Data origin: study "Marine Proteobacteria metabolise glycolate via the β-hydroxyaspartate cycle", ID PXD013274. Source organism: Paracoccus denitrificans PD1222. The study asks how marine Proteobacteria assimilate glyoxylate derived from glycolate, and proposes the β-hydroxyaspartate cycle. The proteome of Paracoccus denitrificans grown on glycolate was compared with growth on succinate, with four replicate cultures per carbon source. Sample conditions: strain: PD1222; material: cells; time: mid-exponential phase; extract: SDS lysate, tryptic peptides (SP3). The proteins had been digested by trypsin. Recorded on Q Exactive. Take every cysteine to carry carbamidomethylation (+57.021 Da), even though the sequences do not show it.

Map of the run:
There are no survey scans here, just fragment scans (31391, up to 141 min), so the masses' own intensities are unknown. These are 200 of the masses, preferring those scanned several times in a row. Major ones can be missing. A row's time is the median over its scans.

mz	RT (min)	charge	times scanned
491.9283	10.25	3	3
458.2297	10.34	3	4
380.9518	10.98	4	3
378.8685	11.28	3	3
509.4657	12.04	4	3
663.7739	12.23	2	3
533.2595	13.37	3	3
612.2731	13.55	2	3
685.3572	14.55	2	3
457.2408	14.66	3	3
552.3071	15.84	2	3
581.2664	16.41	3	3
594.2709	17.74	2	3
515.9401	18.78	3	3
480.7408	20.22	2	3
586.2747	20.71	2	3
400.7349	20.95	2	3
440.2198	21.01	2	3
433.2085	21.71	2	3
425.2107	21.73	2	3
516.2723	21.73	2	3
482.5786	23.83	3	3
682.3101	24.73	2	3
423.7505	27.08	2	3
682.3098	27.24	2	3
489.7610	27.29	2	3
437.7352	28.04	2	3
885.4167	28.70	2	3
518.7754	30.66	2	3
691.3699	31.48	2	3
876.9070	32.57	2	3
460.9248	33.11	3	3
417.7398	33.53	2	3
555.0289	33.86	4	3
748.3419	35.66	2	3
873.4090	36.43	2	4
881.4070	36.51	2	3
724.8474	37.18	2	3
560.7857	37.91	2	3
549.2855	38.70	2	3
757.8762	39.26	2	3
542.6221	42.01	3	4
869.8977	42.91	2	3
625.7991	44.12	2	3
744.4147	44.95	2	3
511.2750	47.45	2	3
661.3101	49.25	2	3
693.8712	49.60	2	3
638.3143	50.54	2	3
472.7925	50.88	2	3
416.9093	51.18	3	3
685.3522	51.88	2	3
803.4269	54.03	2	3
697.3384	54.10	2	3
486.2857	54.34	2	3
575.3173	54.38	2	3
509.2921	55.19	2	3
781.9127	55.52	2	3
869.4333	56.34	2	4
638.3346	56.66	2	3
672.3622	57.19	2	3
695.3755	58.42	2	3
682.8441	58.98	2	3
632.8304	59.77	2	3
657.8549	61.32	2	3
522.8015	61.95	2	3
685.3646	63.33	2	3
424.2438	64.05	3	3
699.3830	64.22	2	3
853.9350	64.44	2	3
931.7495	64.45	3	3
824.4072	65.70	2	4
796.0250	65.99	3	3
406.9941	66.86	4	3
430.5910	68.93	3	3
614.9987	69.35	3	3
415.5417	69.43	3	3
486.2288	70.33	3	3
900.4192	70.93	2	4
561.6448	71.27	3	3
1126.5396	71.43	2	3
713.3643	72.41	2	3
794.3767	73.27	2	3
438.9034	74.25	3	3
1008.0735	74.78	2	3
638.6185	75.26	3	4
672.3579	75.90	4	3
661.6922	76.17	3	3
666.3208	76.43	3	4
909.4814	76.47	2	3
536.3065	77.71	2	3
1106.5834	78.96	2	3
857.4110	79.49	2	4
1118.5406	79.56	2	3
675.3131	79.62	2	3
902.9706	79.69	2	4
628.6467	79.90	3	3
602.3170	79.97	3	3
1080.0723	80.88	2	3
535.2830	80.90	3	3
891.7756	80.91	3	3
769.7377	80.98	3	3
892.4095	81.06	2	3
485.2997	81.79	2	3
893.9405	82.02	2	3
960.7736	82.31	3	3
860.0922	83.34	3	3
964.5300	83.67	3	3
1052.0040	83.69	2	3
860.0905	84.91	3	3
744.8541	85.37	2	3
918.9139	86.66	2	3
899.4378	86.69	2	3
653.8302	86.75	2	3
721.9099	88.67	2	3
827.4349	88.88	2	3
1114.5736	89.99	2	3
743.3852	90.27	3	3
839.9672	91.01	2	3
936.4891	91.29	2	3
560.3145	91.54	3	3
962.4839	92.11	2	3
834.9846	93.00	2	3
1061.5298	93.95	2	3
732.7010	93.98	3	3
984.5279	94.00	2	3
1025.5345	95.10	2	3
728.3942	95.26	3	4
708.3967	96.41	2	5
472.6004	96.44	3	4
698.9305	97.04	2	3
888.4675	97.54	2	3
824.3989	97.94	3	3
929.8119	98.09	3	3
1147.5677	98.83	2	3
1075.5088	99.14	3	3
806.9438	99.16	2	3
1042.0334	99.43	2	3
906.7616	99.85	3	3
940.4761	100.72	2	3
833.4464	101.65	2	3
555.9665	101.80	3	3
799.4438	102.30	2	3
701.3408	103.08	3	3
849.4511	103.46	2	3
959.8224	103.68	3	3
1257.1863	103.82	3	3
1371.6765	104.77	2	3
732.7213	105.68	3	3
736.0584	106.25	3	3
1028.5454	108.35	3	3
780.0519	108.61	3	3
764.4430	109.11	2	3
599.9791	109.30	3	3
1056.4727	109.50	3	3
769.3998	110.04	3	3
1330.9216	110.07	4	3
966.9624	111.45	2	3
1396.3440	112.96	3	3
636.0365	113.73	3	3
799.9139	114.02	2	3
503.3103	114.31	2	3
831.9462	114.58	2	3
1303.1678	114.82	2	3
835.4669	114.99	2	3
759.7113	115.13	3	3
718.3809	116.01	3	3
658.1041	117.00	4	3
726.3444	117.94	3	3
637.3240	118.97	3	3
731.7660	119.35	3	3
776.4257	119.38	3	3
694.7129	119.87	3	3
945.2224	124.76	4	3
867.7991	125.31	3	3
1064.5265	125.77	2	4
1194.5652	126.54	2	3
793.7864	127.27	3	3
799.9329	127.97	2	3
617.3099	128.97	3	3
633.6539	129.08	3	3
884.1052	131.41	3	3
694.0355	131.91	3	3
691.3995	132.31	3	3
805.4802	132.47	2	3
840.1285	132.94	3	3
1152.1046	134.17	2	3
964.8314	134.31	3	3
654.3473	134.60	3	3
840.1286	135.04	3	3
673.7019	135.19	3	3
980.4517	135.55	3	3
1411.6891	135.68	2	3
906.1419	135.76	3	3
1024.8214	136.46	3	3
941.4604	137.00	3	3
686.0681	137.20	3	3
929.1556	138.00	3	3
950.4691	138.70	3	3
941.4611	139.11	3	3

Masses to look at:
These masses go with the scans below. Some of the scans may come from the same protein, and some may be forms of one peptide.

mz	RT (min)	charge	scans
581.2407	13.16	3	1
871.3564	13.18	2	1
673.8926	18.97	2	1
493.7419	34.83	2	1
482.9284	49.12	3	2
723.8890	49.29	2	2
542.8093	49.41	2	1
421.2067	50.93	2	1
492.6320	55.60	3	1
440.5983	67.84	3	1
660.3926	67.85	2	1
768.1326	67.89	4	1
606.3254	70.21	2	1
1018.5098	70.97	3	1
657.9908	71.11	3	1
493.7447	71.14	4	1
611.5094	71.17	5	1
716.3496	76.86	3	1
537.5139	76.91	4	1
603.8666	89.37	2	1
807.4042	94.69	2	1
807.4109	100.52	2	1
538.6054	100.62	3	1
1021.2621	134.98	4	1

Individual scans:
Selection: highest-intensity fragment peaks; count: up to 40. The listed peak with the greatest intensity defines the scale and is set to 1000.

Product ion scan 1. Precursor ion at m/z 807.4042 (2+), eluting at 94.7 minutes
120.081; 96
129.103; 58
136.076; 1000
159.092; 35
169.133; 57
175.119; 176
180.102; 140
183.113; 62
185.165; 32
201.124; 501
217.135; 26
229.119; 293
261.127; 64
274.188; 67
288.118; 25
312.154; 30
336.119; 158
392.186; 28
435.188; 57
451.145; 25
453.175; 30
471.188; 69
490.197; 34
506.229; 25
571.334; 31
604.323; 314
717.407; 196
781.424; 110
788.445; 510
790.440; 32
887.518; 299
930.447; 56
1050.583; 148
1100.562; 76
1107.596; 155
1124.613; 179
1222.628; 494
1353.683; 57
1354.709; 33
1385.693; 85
Rank 1: DLYDGYVALGCVIR, probability 98%
Assignments:
m/z 175.119: y1
m/z 604.323: y5
m/z 717.407: y6
m/z 788.445: y7
m/z 887.518: y8
m/z 1050.583: y9
m/z 1107.596: y10
m/z 1222.628: y11
m/z 1385.693: y12
m/z 229.119: b2
m/z 392.186: b3
m/z 201.124: a2
m/z 336.119: internal-YDG
m/z 435.188: internal-DGYV
m/z 136.076: Y immonium

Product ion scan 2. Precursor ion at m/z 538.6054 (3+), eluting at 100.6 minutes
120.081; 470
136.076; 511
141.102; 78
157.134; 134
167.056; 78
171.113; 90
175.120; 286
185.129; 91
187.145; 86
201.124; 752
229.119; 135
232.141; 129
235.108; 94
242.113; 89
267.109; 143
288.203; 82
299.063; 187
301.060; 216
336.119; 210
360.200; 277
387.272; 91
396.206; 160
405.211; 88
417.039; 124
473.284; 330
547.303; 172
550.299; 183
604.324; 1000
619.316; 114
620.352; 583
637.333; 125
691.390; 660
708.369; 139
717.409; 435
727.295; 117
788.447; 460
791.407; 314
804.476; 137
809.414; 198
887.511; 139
Same neutral mass as scan 1, at another charge, but 6 min later. The peaks in common include scan 1's b2, y1, y5, y6, y7 and y8.
Rank 1: DLYDGYVALGCVIR, probability 99%
Assignments:
m/z 175.120: y1
m/z 288.203: y2
m/z 387.272: y3
m/z 547.303: y4
m/z 604.324: y5
m/z 717.409: y6
m/z 788.447: y7
m/z 887.511: y8
m/z 229.119: b2
m/z 727.295: b6
m/z 201.124: a2
m/z 157.134: internal-AL-CO
m/z 171.113: internal-VA
m/z 185.129: internal-AL
m/z 336.119: internal-YDG
m/z 136.076: Y immonium
Probably co-isolated: HELGLSATLAFLQGR (3+, m/z 538.30): y2 232.141, b2 267.109, y3 360.200, y4 473.284, b5 550.299, y5 620.352, b6 637.333, y6 691.390, b7 708.369, y7 804.476, b8 809.414

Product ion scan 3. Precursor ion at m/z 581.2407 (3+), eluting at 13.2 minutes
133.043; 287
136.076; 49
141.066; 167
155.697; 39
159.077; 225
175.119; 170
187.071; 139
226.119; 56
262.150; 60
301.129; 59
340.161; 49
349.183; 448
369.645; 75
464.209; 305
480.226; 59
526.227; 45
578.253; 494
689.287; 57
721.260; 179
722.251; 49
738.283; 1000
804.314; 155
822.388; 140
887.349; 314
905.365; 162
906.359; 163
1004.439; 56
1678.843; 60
Rank 1: GETTHYDTVCNDSSR, probability 99%
Assignments:
m/z 175.119: y1
m/z 262.150: y2
m/z 349.183: y3
m/z 464.209: y4
m/z 578.253: y5
m/z 738.283: y6
m/z 369.645: y6^2
m/z 187.071: b2
m/z 526.227: b5
m/z 689.287: b6
m/z 804.314: b7
m/z 905.365: b8
m/z 1004.439: b9
m/z 721.260: y6-NH3
m/z 887.349: b8-H2O
m/z 159.077: a2
m/z 301.129: internal-HY
m/z 340.161: internal-TTH
m/z 133.043: C(cam) immonium
m/z 136.076: Y immonium

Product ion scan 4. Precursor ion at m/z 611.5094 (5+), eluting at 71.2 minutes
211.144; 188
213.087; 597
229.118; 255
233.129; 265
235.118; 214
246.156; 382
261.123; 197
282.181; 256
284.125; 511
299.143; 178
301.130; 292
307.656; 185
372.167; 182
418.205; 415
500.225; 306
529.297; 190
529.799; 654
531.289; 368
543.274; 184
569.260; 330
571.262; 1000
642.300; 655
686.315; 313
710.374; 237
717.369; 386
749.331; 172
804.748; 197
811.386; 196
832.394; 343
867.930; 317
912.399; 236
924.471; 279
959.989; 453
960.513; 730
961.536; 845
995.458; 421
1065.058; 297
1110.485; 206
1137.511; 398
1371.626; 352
Rank 1: YHAQAAPDAPIAIILHPHPQYGGTMNNR, probability 99%
Assignments:
m/z 749.331: y7
m/z 912.399: y8
m/z 1137.511: y10
m/z 569.260: y10^2
m/z 1371.626: y12
m/z 686.315: y12^2
m/z 811.386: y14^2
m/z 867.930: y15^2
m/z 924.471: y16^2
m/z 959.989: y17^2
m/z 1065.058: y19^2
m/z 710.374: y19^3
m/z 804.748: y22^3
m/z 301.130: b2
m/z 372.167: b3
m/z 500.225: b4
m/z 571.262: b5
m/z 642.300: b6
m/z 211.144: internal-PI
m/z 213.087: internal-PD
m/z 235.118: internal-HP
m/z 282.181: internal-API
m/z 284.125: internal-APD

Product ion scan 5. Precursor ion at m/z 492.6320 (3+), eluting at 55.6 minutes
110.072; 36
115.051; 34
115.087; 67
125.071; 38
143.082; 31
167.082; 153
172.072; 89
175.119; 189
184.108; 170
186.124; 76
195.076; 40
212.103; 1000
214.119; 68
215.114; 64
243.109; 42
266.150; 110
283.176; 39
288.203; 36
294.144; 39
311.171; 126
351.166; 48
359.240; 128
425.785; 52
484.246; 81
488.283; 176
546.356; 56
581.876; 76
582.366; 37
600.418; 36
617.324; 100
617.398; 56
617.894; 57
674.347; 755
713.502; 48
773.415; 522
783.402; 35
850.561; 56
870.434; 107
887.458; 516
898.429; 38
Rank 1: GGGAAAAAVHLIALKR, probability 90%
Assignments:
m/z 175.119: y1
m/z 600.418: y5
m/z 713.502: y6
m/z 850.561: y7
m/z 425.785: y7^2
m/z 546.356: y10^2
m/z 581.876: y11^2
m/z 617.398: y12^2
m/z 115.051: b2
m/z 172.072: b3
m/z 243.109: b4
m/z 215.114: a4
m/z 110.072: H immonium
m/z 617.894: y12^2+i

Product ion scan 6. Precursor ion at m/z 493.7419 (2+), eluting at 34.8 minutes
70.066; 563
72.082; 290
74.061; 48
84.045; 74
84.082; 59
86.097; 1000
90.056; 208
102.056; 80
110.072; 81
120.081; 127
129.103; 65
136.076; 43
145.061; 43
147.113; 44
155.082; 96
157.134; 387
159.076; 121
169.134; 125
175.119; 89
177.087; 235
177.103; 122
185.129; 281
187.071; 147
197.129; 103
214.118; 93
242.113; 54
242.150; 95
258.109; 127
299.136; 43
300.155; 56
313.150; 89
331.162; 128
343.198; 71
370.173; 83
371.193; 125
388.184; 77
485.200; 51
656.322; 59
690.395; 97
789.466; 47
Rank 1: LAGEIDGPGSA, probability 99%
Assignments:
m/z 90.056: y1
m/z 177.087: y2
m/z 331.162: y4
m/z 388.184: y5
m/z 185.129: b2
m/z 242.150: b3
m/z 371.193: b4
m/z 656.322: b7
m/z 159.076: y2-H2O
m/z 313.150: y4-H2O
m/z 370.173: y5-H2O
m/z 485.200: y6-H2O
m/z 157.134: a2
m/z 343.198: a4
m/z 145.061: internal-GS
m/z 155.082: internal-GP
m/z 187.071: internal-GE
m/z 242.113: internal-PGS
m/z 258.109: internal-AGE
m/z 299.136: internal-GPGS
m/z 300.155: internal-GEI
m/z 70.066: P immonium
m/z 84.045: E-H2O immonium
m/z 86.097: L/I immonium
m/z 102.056: E immonium

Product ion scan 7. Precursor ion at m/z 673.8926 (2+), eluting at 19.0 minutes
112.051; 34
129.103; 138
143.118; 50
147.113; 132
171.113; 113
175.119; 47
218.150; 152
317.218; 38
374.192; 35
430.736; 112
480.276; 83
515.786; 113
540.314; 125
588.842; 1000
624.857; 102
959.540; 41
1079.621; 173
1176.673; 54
Rank 1: VAPPKDTHALVAK, probability 90%
Assignments:
m/z 147.113: y1
m/z 218.150: y2
m/z 317.218: y3
m/z 1079.621: y10
m/z 540.314: y10^2
m/z 1176.673: y11
m/z 588.842: y11^2
m/z 171.113: b2
m/z 515.786: b10^2
m/z 129.103: y1-H2O
m/z 143.118: a2

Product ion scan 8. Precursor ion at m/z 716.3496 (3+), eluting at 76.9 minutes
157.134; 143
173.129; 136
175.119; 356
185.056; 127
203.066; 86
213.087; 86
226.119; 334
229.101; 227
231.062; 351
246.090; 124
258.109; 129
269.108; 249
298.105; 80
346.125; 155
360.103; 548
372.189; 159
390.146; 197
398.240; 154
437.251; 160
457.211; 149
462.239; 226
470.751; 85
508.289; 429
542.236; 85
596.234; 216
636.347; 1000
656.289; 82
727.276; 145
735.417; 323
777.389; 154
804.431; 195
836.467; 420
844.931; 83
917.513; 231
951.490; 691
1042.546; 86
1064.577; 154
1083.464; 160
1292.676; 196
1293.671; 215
Rank 1: DDEVHMKPMIDTVQAYVR, probability 99%
Assignments:
m/z 175.119: y1
m/z 437.251: y3
m/z 508.289: y4
m/z 636.347: y5
m/z 735.417: y6
m/z 836.467: y7
m/z 951.490: y8
m/z 1064.577: y9
m/z 1292.676: y11
m/z 844.931: y14^2
m/z 231.062: b2
m/z 360.103: b3
m/z 596.234: b5
m/z 727.276: b6
m/z 1083.464: b9
m/z 542.236: b9^2
m/z 656.289: b11^2
m/z 203.066: a2
m/z 229.101: internal-PM
m/z 269.108: internal-HM
m/z 457.211: internal-PMID
m/z 462.239: internal-VQAY
m/z 1293.671: y11+i

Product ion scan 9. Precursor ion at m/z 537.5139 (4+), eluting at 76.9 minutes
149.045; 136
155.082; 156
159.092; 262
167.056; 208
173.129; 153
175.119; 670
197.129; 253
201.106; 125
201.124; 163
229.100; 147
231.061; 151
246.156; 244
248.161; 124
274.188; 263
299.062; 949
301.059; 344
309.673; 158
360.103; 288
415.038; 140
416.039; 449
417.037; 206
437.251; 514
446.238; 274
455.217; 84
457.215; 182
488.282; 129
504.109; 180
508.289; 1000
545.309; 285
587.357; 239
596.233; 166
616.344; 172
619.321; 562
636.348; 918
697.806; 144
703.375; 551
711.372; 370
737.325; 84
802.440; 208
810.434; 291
The same neutral mass as scan 8, at another charge and at about the same time. The peaks in common include scan 8's b2, b3, b5, y1, y3, y4 and y5.
Rank 1: DDEVHMKPMIDTVQAYVR, probability 90%
Assignments:
m/z 175.119: y1
m/z 274.188: y2
m/z 437.251: y3
m/z 508.289: y4
m/z 636.348: y5
m/z 231.061: b2
m/z 360.103: b3
m/z 596.233: b5
m/z 619.321: y5-NH3
m/z 697.806: b12-H2O^2
m/z 457.215: internal-PMID

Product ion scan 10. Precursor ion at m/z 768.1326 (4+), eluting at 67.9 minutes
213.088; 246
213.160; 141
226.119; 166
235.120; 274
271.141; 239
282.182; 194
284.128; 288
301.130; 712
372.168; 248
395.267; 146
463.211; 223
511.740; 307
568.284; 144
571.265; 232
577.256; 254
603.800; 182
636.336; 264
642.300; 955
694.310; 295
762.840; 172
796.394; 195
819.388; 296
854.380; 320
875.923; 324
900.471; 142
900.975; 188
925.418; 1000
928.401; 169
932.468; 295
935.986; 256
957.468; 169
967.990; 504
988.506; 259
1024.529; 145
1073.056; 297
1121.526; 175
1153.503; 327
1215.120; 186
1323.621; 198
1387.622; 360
Compared with scan 4, this peptide measures about 15.99 Da heavier. Shared peaks include that scan's b2, b3, b5 and b6. Shifted by that mass, divided by the ion's charge: scan 4's y8 to 928.401, y10 to 1153.503, y10^2 to 577.256, y12 to 1387.622, y12^2 to 694.310.
Rank 1: YHAQAAPDAPIAIILHPHPQYGGTM[Oxidation]NNR, probability 99%
Assignments:
m/z 928.401: y8
m/z 1153.503: y10
m/z 577.256: y10^2
m/z 1387.622: y12
m/z 694.310: y12^2
m/z 762.840: y13^2
m/z 819.388: y14^2
m/z 875.923: y15^2
m/z 932.468: y16^2
m/z 967.990: y17^2
m/z 1024.529: y18^2
m/z 1073.056: y19^2
m/z 301.130: b2
m/z 372.168: b3
m/z 571.265: b5
m/z 642.300: b6
m/z 854.380: b8
m/z 925.418: b9
m/z 463.211: b9^2
m/z 511.740: b10^2
m/z 568.284: b11^2
m/z 603.800: b12^2
m/z 1323.621: y12-CH4SO
m/z 900.471: y16-CH4SO^2
m/z 935.986: y17-CH4SO^2
m/z 213.088: internal-PD
m/z 226.119: internal-PQ
m/z 235.120: internal-HP
m/z 271.141: internal-AQA
m/z 282.182: internal-API
m/z 395.267: internal-PIAI
m/z 900.975: y16-CH4SO^2+i

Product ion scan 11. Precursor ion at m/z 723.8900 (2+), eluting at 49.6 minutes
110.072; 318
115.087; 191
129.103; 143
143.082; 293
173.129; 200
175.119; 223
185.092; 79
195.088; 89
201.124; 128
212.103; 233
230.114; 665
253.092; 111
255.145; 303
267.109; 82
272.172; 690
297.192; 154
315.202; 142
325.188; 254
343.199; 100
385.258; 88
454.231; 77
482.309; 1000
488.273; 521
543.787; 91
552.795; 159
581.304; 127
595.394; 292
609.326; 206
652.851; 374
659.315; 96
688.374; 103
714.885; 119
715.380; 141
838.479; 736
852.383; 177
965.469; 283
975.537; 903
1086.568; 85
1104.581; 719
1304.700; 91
Rank 1: AASIEHDQLPLPR, probability 99%
Assignments:
m/z 175.119: y1
m/z 272.172: y2
m/z 385.258: y3
m/z 482.309: y4
m/z 595.394: y5
m/z 838.479: y7
m/z 975.537: y8
m/z 488.273: y8^2
m/z 1104.581: y9
m/z 552.795: y9^2
m/z 1304.700: y11
m/z 652.851: y11^2
m/z 688.374: y12^2
m/z 143.082: b2
m/z 230.114: b3
m/z 343.199: b4
m/z 852.383: b8
m/z 965.469: b9
m/z 255.145: y2-NH3
m/z 1086.568: y9-H2O
m/z 543.787: y9-H2O^2
m/z 212.103: b3-H2O
m/z 325.188: b4-H2O
m/z 454.231: b5-H2O
m/z 115.087: a2
m/z 315.202: a4
m/z 714.885: p-H2O^2
m/z 715.380: p-NH3^2
m/z 173.129: internal-SI-CO
m/z 201.124: internal-SI
m/z 253.092: internal-HD
m/z 267.109: internal-EH
m/z 110.072: H immonium

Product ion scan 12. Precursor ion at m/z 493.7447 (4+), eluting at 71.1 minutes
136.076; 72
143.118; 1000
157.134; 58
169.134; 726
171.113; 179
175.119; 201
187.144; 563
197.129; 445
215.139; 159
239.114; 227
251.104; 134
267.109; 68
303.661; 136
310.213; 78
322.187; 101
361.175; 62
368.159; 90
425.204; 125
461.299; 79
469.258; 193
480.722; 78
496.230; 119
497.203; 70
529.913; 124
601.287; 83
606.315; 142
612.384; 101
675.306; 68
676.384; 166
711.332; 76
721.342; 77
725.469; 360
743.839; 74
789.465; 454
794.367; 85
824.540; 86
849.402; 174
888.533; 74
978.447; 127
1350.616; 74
Rank 1: GITITHEEIEGADHFFR, probability 99%
Assignments:
m/z 175.119: y1
m/z 322.187: y2
m/z 469.258: y3
m/z 606.315: y4
m/z 303.661: y4^2
m/z 721.342: y5
m/z 361.175: y5^2
m/z 849.402: y7
m/z 425.204: y7^2
m/z 978.447: y8
m/z 675.306: y11^2
m/z 743.839: y12^2
m/z 496.230: y12^3
m/z 794.367: y13^2
m/z 529.913: y13^3
m/z 601.287: y15^3
m/z 171.113: b2
m/z 480.722: y8-H2O^2
m/z 143.118: a2
m/z 187.144: internal-IT-CO
m/z 197.129: internal-IT-H2O
m/z 215.139: internal-IT
m/z 239.114: internal-TH
m/z 267.109: internal-HE
m/z 368.159: internal-THE
m/z 497.203: internal-THEE

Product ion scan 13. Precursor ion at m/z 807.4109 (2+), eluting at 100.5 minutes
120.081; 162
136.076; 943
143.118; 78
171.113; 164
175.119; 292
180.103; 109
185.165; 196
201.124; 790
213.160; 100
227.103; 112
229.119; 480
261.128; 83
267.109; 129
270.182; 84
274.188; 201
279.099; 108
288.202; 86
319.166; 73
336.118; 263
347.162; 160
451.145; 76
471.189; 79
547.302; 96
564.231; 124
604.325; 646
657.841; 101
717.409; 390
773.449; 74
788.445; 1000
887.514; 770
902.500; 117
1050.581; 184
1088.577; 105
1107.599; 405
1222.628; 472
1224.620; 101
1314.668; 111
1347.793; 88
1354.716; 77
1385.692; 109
Same neutral mass as scan 2, in a different charge state and at about the same time. Shared peaks include scan 2's b2, y1, y2, y4, y5, y6, y7 and y8.
Rank 1: DLYDGYVALGCVIR, probability 90%
Assignments:
m/z 175.119: y1
m/z 288.202: y2
m/z 547.302: y4
m/z 604.325: y5
m/z 717.409: y6
m/z 788.445: y7
m/z 887.514: y8
m/z 1050.581: y9
m/z 1107.599: y10
m/z 1222.628: y11
m/z 1385.692: y12
m/z 229.119: b2
m/z 564.231: b5
m/z 201.124: a2
m/z 143.118: internal-VA-CO
m/z 171.113: internal-VA
m/z 185.165: internal-VI-CO
m/z 213.160: internal-VI
m/z 279.099: internal-YD
m/z 336.118: internal-YDG
m/z 136.076: Y immonium

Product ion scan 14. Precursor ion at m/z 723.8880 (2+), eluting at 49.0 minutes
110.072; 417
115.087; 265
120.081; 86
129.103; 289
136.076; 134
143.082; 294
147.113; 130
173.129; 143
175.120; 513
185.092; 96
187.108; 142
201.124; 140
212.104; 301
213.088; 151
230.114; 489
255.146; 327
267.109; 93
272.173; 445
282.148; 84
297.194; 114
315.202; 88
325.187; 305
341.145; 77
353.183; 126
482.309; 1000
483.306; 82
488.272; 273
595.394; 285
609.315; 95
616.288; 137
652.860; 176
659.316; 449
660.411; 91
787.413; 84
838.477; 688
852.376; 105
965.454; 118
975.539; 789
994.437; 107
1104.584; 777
Same precursor as scan 11. Shared peaks include scan 11's y2, y4, y5, y7, y8, y8^2, y9 and y11^2.
Rank 1: AASIEHDQLPLPR, probability 99%
Assignments:
m/z 175.120: y1
m/z 272.173: y2
m/z 482.309: y4
m/z 595.394: y5
m/z 838.477: y7
m/z 975.539: y8
m/z 488.272: y8^2
m/z 1104.584: y9
m/z 652.860: y11^2
m/z 143.082: b2
m/z 230.114: b3
m/z 852.376: b8
m/z 255.146: y2-NH3
m/z 212.104: b3-H2O
m/z 325.187: b4-H2O
m/z 115.087: a2
m/z 173.129: internal-SI-CO
m/z 201.124: internal-SI
m/z 267.109: internal-EH
m/z 110.072: H immonium

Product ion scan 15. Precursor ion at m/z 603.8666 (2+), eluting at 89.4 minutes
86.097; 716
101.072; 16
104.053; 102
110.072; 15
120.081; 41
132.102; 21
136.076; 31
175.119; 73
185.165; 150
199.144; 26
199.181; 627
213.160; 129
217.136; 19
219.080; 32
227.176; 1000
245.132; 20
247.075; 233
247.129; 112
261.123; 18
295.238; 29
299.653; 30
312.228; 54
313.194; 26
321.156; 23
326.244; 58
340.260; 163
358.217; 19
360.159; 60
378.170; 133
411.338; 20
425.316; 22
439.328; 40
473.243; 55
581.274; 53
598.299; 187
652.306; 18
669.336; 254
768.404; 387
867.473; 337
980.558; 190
Rank 1: LLIVVAPYYR, probability 99%
Assignments:
m/z 175.119: y1
m/z 598.299: y4
m/z 669.336: y5
m/z 768.404: y6
m/z 867.473: y7
m/z 980.558: y8
m/z 227.176: b2
m/z 340.260: b3
m/z 439.328: b4
m/z 321.156: y2-NH3
m/z 581.274: y4-NH3
m/z 652.306: y5-NH3
m/z 199.181: a2
m/z 185.165: internal-IV-CO
m/z 199.144: internal-VV
m/z 213.160: internal-IV
m/z 261.123: internal-PY
m/z 312.228: internal-IVV
m/z 326.244: internal-LIV
m/z 425.316: internal-LIVV
m/z 86.097: L/I immonium
m/z 136.076: Y immonium

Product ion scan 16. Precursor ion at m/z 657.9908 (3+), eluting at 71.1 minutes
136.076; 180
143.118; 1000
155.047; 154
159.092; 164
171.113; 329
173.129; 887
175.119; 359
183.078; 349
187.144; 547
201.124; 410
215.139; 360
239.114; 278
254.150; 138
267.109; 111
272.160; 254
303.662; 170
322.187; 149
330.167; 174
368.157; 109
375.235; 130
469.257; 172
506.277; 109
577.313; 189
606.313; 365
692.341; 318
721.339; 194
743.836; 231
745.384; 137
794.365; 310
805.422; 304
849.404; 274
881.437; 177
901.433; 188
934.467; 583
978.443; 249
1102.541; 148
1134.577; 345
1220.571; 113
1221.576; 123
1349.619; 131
Same neutral mass as scan 12, in a different charge state and at about the same time. Recurring here: scan 12's y3, y4, y4^2, y5, y7, y8, y12^2 and y13^2.
Rank 1: GITITHEEIEGADHFFR, probability 99%
Assignments:
m/z 175.119: y1
m/z 322.187: y2
m/z 469.257: y3
m/z 606.313: y4
m/z 303.662: y4^2
m/z 721.339: y5
m/z 849.404: y7
m/z 978.443: y8
m/z 1220.571: y10
m/z 1349.619: y11
m/z 743.836: y12^2
m/z 794.365: y13^2
m/z 901.433: y15^2
m/z 171.113: b2
m/z 272.160: b3
m/z 881.437: b8
m/z 254.150: b3-H2O
m/z 143.118: a2
m/z 187.144: internal-IT-CO
m/z 215.139: internal-IT
m/z 239.114: internal-TH
m/z 267.109: internal-HE
m/z 368.157: internal-THE
m/z 1221.576: y10+i

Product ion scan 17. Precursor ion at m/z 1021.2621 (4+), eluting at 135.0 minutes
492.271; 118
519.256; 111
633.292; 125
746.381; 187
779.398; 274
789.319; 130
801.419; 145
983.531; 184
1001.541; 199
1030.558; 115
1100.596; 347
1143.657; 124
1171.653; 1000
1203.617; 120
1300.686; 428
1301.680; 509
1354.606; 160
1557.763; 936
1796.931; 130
Rank 1: RPEITGFISVAPPANMYDFSFLAPCPSSGLIINGTADR, probability 90%
Assignments:
m/z 519.256: y5
m/z 633.292: y6
m/z 746.381: y7
m/z 1203.617: y12
m/z 1300.686: y13
m/z 1557.763: y15
m/z 779.398: y15^2
m/z 801.419: b7
m/z 1001.541: b9
m/z 1100.596: b10
m/z 1171.653: b11
m/z 983.531: b9-H2O
m/z 492.271: b9-H2O^2
m/z 1143.657: a11
m/z 1301.680: y13+i

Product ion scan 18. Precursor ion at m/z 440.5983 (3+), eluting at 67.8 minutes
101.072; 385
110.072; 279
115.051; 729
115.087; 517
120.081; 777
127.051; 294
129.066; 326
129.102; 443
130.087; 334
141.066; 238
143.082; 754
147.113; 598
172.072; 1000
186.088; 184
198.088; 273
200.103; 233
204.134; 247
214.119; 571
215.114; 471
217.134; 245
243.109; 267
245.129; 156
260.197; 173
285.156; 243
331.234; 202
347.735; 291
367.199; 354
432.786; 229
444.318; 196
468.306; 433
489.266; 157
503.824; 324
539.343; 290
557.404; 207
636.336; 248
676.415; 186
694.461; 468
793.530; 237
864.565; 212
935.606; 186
Against scan 5, the neutral mass is about 156.10 Da lighter. The peaks in common include that scan's b2, b3 and b4. Moved by the same mass, divided by the ion's charge: that scan's y5 to 444.318 (y4 here), y6 to 557.404 (y5 here), y7 to 694.461 (y6 here), y7^2 to 347.735 (y6^2 here), y10^2 to 468.306 (y9^2 here).
Rank 1: GGGAAAAAVHLIALK, probability 99%
Assignments:
m/z 147.113: y1
m/z 260.197: y2
m/z 331.234: y3
m/z 444.318: y4
m/z 557.404: y5
m/z 694.461: y6
m/z 347.735: y6^2
m/z 793.530: y7
m/z 864.565: y8
m/z 432.786: y8^2
m/z 935.606: y9
m/z 468.306: y9^2
m/z 503.824: y10^2
m/z 539.343: y11^2
m/z 115.051: b2
m/z 172.072: b3
m/z 243.109: b4
m/z 129.102: y1-H2O
m/z 130.087: y1-NH3
m/z 215.114: a4
m/z 101.072: internal-GA-CO
m/z 115.087: internal-AA-CO
m/z 129.066: internal-GA
m/z 143.082: internal-AA
m/z 186.088: internal-GGA
m/z 200.103: internal-GAA
m/z 214.119: internal-AAA
m/z 285.156: internal-AAAA
m/z 110.072: H immonium

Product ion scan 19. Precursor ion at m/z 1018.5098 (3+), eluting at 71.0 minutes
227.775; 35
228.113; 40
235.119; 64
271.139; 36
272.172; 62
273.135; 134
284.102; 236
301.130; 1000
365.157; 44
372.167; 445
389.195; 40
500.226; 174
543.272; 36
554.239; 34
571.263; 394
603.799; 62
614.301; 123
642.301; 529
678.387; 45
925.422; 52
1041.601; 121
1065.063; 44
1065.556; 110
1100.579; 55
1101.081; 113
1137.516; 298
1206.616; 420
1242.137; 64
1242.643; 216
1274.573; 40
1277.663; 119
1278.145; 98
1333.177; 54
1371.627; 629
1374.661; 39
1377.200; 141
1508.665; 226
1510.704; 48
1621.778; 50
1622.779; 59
The same neutral mass as scan 4, in a different charge state and at about the same time. Recurring here: that scan's b2, b3, b4, b5, b6, y10, y12 and y19^2.
Rank 1: YHAQAAPDAPIAIILHPHPQYGGTMNNR, probability 90%
Assignments:
m/z 1137.516: y10
m/z 1274.573: y11
m/z 1371.627: y12
m/z 1621.778: y14
m/z 1065.063: y19^2
m/z 1100.579: y20^2
m/z 1206.616: y22^2
m/z 1242.137: y23^2
m/z 1277.663: y24^2
m/z 1377.200: y26^2
m/z 301.130: b2
m/z 372.167: b3
m/z 500.226: b4
m/z 571.263: b5
m/z 642.301: b6
m/z 925.422: b9
m/z 603.799: b12^2
m/z 1333.177: y25-NH3^2
m/z 554.239: b5-NH3
m/z 1374.661: b26-NH3^2
m/z 273.135: a2
m/z 543.272: a5
m/z 614.301: a6
m/z 235.119: internal-HP
m/z 271.139: internal-AQA
m/z 1101.081: y20^2+i
m/z 1622.779: y14+i

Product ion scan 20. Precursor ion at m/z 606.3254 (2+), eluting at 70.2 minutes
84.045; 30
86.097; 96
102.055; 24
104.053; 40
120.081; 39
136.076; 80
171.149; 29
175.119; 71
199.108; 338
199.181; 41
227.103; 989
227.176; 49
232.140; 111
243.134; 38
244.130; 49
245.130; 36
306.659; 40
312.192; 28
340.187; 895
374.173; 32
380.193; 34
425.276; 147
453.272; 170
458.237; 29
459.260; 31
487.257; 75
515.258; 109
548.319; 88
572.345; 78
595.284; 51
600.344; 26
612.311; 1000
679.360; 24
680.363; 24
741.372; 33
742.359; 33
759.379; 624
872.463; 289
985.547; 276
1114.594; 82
Rank 1: PELIFPGPEGR, probability 99%
Assignments:
m/z 175.119: y1
m/z 232.140: y2
m/z 458.237: y4
m/z 515.258: y5
m/z 612.311: y6
m/z 306.659: y6^2
m/z 759.379: y7
m/z 380.193: y7^2
m/z 872.463: y8
m/z 985.547: y9
m/z 1114.594: y10
m/z 227.103: b2
m/z 340.187: b3
m/z 453.272: b4
m/z 600.344: b5
m/z 595.284: y6-NH3
m/z 741.372: y7-H2O
m/z 742.359: y7-NH3
m/z 199.108: a2
m/z 312.192: a3
m/z 425.276: a4
m/z 572.345: a5
m/z 199.181: internal-LI-CO
m/z 227.176: internal-LI
m/z 243.134: internal-EL
m/z 245.130: internal-FP
m/z 84.045: E-H2O immonium
m/z 86.097: L/I immonium
m/z 102.055: E immonium
m/z 120.081: F immonium

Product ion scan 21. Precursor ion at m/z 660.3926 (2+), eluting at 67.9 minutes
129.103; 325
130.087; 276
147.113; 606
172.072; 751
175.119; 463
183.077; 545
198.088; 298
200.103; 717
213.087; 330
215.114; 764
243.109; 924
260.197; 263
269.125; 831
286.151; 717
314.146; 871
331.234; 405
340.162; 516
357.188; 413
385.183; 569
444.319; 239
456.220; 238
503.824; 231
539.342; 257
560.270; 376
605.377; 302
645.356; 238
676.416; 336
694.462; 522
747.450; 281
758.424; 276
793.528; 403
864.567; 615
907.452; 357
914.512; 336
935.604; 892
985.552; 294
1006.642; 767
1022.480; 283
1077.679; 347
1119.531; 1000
Same neutral mass as scan 18, in a different charge state and at about the same time. The peaks in common include scan 18's y3, y4, y6, y7, y8, y9, y10^2 and y11^2.
Rank 1: GGGAAAAAVHLIALK, probability 99%
Assignments:
m/z 147.113: y1
m/z 260.197: y2
m/z 331.234: y3
m/z 444.319: y4
m/z 694.462: y6
m/z 793.528: y7
m/z 864.567: y8
m/z 935.604: y9
m/z 1006.642: y10
m/z 503.824: y10^2
m/z 1077.679: y11
m/z 539.342: y11^2
m/z 172.072: b3
m/z 243.109: b4
m/z 314.146: b5
m/z 385.183: b6
m/z 456.220: b7
m/z 129.103: y1-H2O
m/z 130.087: y1-NH3
m/z 215.114: a4
m/z 286.151: a5
m/z 357.188: a6
Probably co-isolated: AQPDFDEIIDR (2+, m/z 659.82): y1 175.119, b2 200.103, y5 645.356, y7 907.452, y8 1022.480, y9 1119.531

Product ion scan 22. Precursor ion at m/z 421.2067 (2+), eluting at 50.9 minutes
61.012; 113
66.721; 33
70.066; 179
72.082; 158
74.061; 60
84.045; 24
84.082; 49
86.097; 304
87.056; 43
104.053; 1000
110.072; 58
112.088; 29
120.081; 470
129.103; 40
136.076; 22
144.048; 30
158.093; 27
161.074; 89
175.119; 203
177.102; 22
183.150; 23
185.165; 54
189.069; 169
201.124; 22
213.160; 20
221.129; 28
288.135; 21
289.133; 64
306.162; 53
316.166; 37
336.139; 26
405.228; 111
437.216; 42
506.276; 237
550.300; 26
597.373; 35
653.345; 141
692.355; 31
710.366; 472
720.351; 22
Rank 1: MGFTVMR, probability 99%
Assignments:
m/z 175.119: y1
m/z 306.162: y2
m/z 405.228: y3
m/z 506.276: y4
m/z 653.345: y5
m/z 710.366: y6
m/z 189.069: b2
m/z 336.139: b3
m/z 158.093: y1-NH3
m/z 289.133: y2-NH3
m/z 692.355: y6-H2O
m/z 161.074: a2
m/z 201.124: internal-TV
m/z 72.082: V immonium
m/z 74.061: T immonium
m/z 104.053: M immonium
m/z 112.088: R-NH3 immonium
m/z 120.081: F immonium

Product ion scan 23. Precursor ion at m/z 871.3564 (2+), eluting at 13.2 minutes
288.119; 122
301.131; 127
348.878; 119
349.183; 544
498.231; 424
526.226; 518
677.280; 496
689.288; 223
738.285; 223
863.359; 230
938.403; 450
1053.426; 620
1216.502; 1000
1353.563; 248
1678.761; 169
Same neutral mass as scan 3, in a different charge state and at about the same time. Shared peaks include scan 3's b5, b6, y3 and y6.
Rank 1: GETTHYDTVCNDSSR, probability 99%
Assignments:
m/z 349.183: y3
m/z 738.285: y6
m/z 938.403: y8
m/z 1053.426: y9
m/z 1216.502: y10
m/z 1353.563: y11
m/z 677.280: y11^2
m/z 288.119: b3
m/z 526.226: b5
m/z 689.288: b6
m/z 498.231: a5
m/z 301.131: internal-HY

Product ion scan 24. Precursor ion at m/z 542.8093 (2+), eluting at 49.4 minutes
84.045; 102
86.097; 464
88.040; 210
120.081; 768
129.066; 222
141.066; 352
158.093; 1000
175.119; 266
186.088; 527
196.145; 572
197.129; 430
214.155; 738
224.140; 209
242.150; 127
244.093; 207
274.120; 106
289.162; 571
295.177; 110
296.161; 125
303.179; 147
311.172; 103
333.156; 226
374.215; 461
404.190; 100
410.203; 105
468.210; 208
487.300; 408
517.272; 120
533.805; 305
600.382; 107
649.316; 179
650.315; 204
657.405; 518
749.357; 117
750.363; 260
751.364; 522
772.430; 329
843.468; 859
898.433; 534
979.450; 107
Rank 1: QIADGLIAGAR, probability 99%
Assignments:
m/z 175.119: y1
m/z 303.179: y3
m/z 374.215: y4
m/z 487.300: y5
m/z 600.382: y6
m/z 657.405: y7
m/z 772.430: y8
m/z 843.468: y9
m/z 242.150: b2
m/z 158.093: y1-NH3
m/z 224.140: b2-H2O
m/z 295.177: b3-H2O
m/z 296.161: b3-NH3
m/z 410.203: b4-H2O
m/z 468.210: b5-NH3
m/z 214.155: a2
m/z 533.805: p-H2O^2
m/z 129.066: internal-AG
m/z 244.093: internal-ADG
m/z 84.045: Q-NH3 immonium
m/z 86.097: L/I immonium
m/z 88.040: D immonium

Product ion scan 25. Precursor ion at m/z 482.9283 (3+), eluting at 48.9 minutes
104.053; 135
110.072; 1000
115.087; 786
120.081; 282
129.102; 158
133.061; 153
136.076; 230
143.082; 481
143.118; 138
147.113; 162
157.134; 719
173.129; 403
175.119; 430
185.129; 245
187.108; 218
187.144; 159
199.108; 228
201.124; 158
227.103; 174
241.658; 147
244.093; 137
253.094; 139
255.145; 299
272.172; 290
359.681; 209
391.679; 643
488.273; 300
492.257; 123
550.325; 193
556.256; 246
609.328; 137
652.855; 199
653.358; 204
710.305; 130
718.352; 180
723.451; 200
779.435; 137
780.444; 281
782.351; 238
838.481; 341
Same neutral mass as scan 14, at another charge and at about the same time. The peaks in common include scan 14's b2, y1, y2, y7, y8^2 and y11^2.
Rank 1: AASIEHDQLPLPR, probability 99%
Assignments:
m/z 175.119: y1
m/z 272.172: y2
m/z 241.658: y4^2
m/z 723.451: y6
m/z 838.481: y7
m/z 488.273: y8^2
m/z 652.855: y11^2
m/z 143.082: b2
m/z 255.145: y2-NH3
m/z 115.087: a2
m/z 173.129: internal-SI-CO
m/z 201.124: internal-SI
m/z 244.093: internal-DQ
m/z 253.094: internal-HD
m/z 110.072: H immonium
m/z 653.358: y11^2+i

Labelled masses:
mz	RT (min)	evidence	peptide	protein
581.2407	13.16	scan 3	GETTHYDTVCNDSSR	ribH
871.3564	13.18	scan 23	GETTHYDTVCNDSSR	ribH
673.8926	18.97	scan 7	VAPPKDTHALVAK	Serine aminopeptidase S33 domain-containing protein (A1B699)
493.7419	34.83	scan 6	LAGEIDGPGSA	ribH
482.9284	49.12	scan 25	AASIEHDQLPLPR	ribH
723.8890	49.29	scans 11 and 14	AASIEHDQLPLPR	ribH
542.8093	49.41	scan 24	QIADGLIAGAR	ribH
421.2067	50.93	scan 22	MGFTVMR	Serine aminopeptidase S33 domain-containing protein (A1B699)
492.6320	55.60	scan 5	GGGAAAAAVHLIALKR	ribH
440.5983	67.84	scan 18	GGGAAAAAVHLIALK	ribH
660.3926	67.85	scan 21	GGGAAAAAVHLIALK	ribH
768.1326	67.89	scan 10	YHAQAAPDAPIAIILHPHPQYGGTM[Oxidation]NNR	Serine aminopeptidase S33 domain-containing protein (A1B699)
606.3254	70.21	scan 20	PELIFPGPEGR	Serine aminopeptidase S33 domain-containing protein (A1B699)
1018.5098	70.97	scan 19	YHAQAAPDAPIAIILHPHPQYGGTMNNR	Serine aminopeptidase S33 domain-containing protein (A1B699)
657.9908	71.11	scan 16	GITITHEEIEGADHFFR	Serine aminopeptidase S33 domain-containing protein (A1B699)
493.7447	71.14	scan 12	GITITHEEIEGADHFFR	Serine aminopeptidase S33 domain-containing protein (A1B699)
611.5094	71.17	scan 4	YHAQAAPDAPIAIILHPHPQYGGTMNNR	Serine aminopeptidase S33 domain-containing protein (A1B699)
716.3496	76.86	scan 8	DDEVHMKPMIDTVQAYVR	Serine aminopeptidase S33 domain-containing protein (A1B699)
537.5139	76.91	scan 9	DDEVHMKPMIDTVQAYVR	Serine aminopeptidase S33 domain-containing protein (A1B699)
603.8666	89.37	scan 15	LLIVVAPYYR	ribH
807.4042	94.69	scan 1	DLYDGYVALGCVIR	ribH
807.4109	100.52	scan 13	DLYDGYVALGCVIR	ribH
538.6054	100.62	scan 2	DLYDGYVALGCVIR	ribH
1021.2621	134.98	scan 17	RPEITGFISVAPPANMYDFSFLAPCPSSGLIINGTADR	Serine aminopeptidase S33 domain-containing protein (A1B699)

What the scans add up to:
- Scans 1, 2, 3, 5, 6, 11, 13, 14, 15, 18, 21, 23, 24 and 25: 8 peptides of 6,7-dimethyl-8-ribityllumazine synthase (ribH, A1B2B0). These scans cover residues 2-14, 21-41, 73-101, 138-153 and 173-183 of its 183 residues.
- Scans 4, 7, 8, 9, 10, 12, 16, 17, 19, 20 and 22: 7 peptides of Serine aminopeptidase S33 domain-containing protein (Pden_2959, A1B699). These scans cover residues 2-12, 17-44, 56-62, 121-171 and 177-211 of its 219 residues.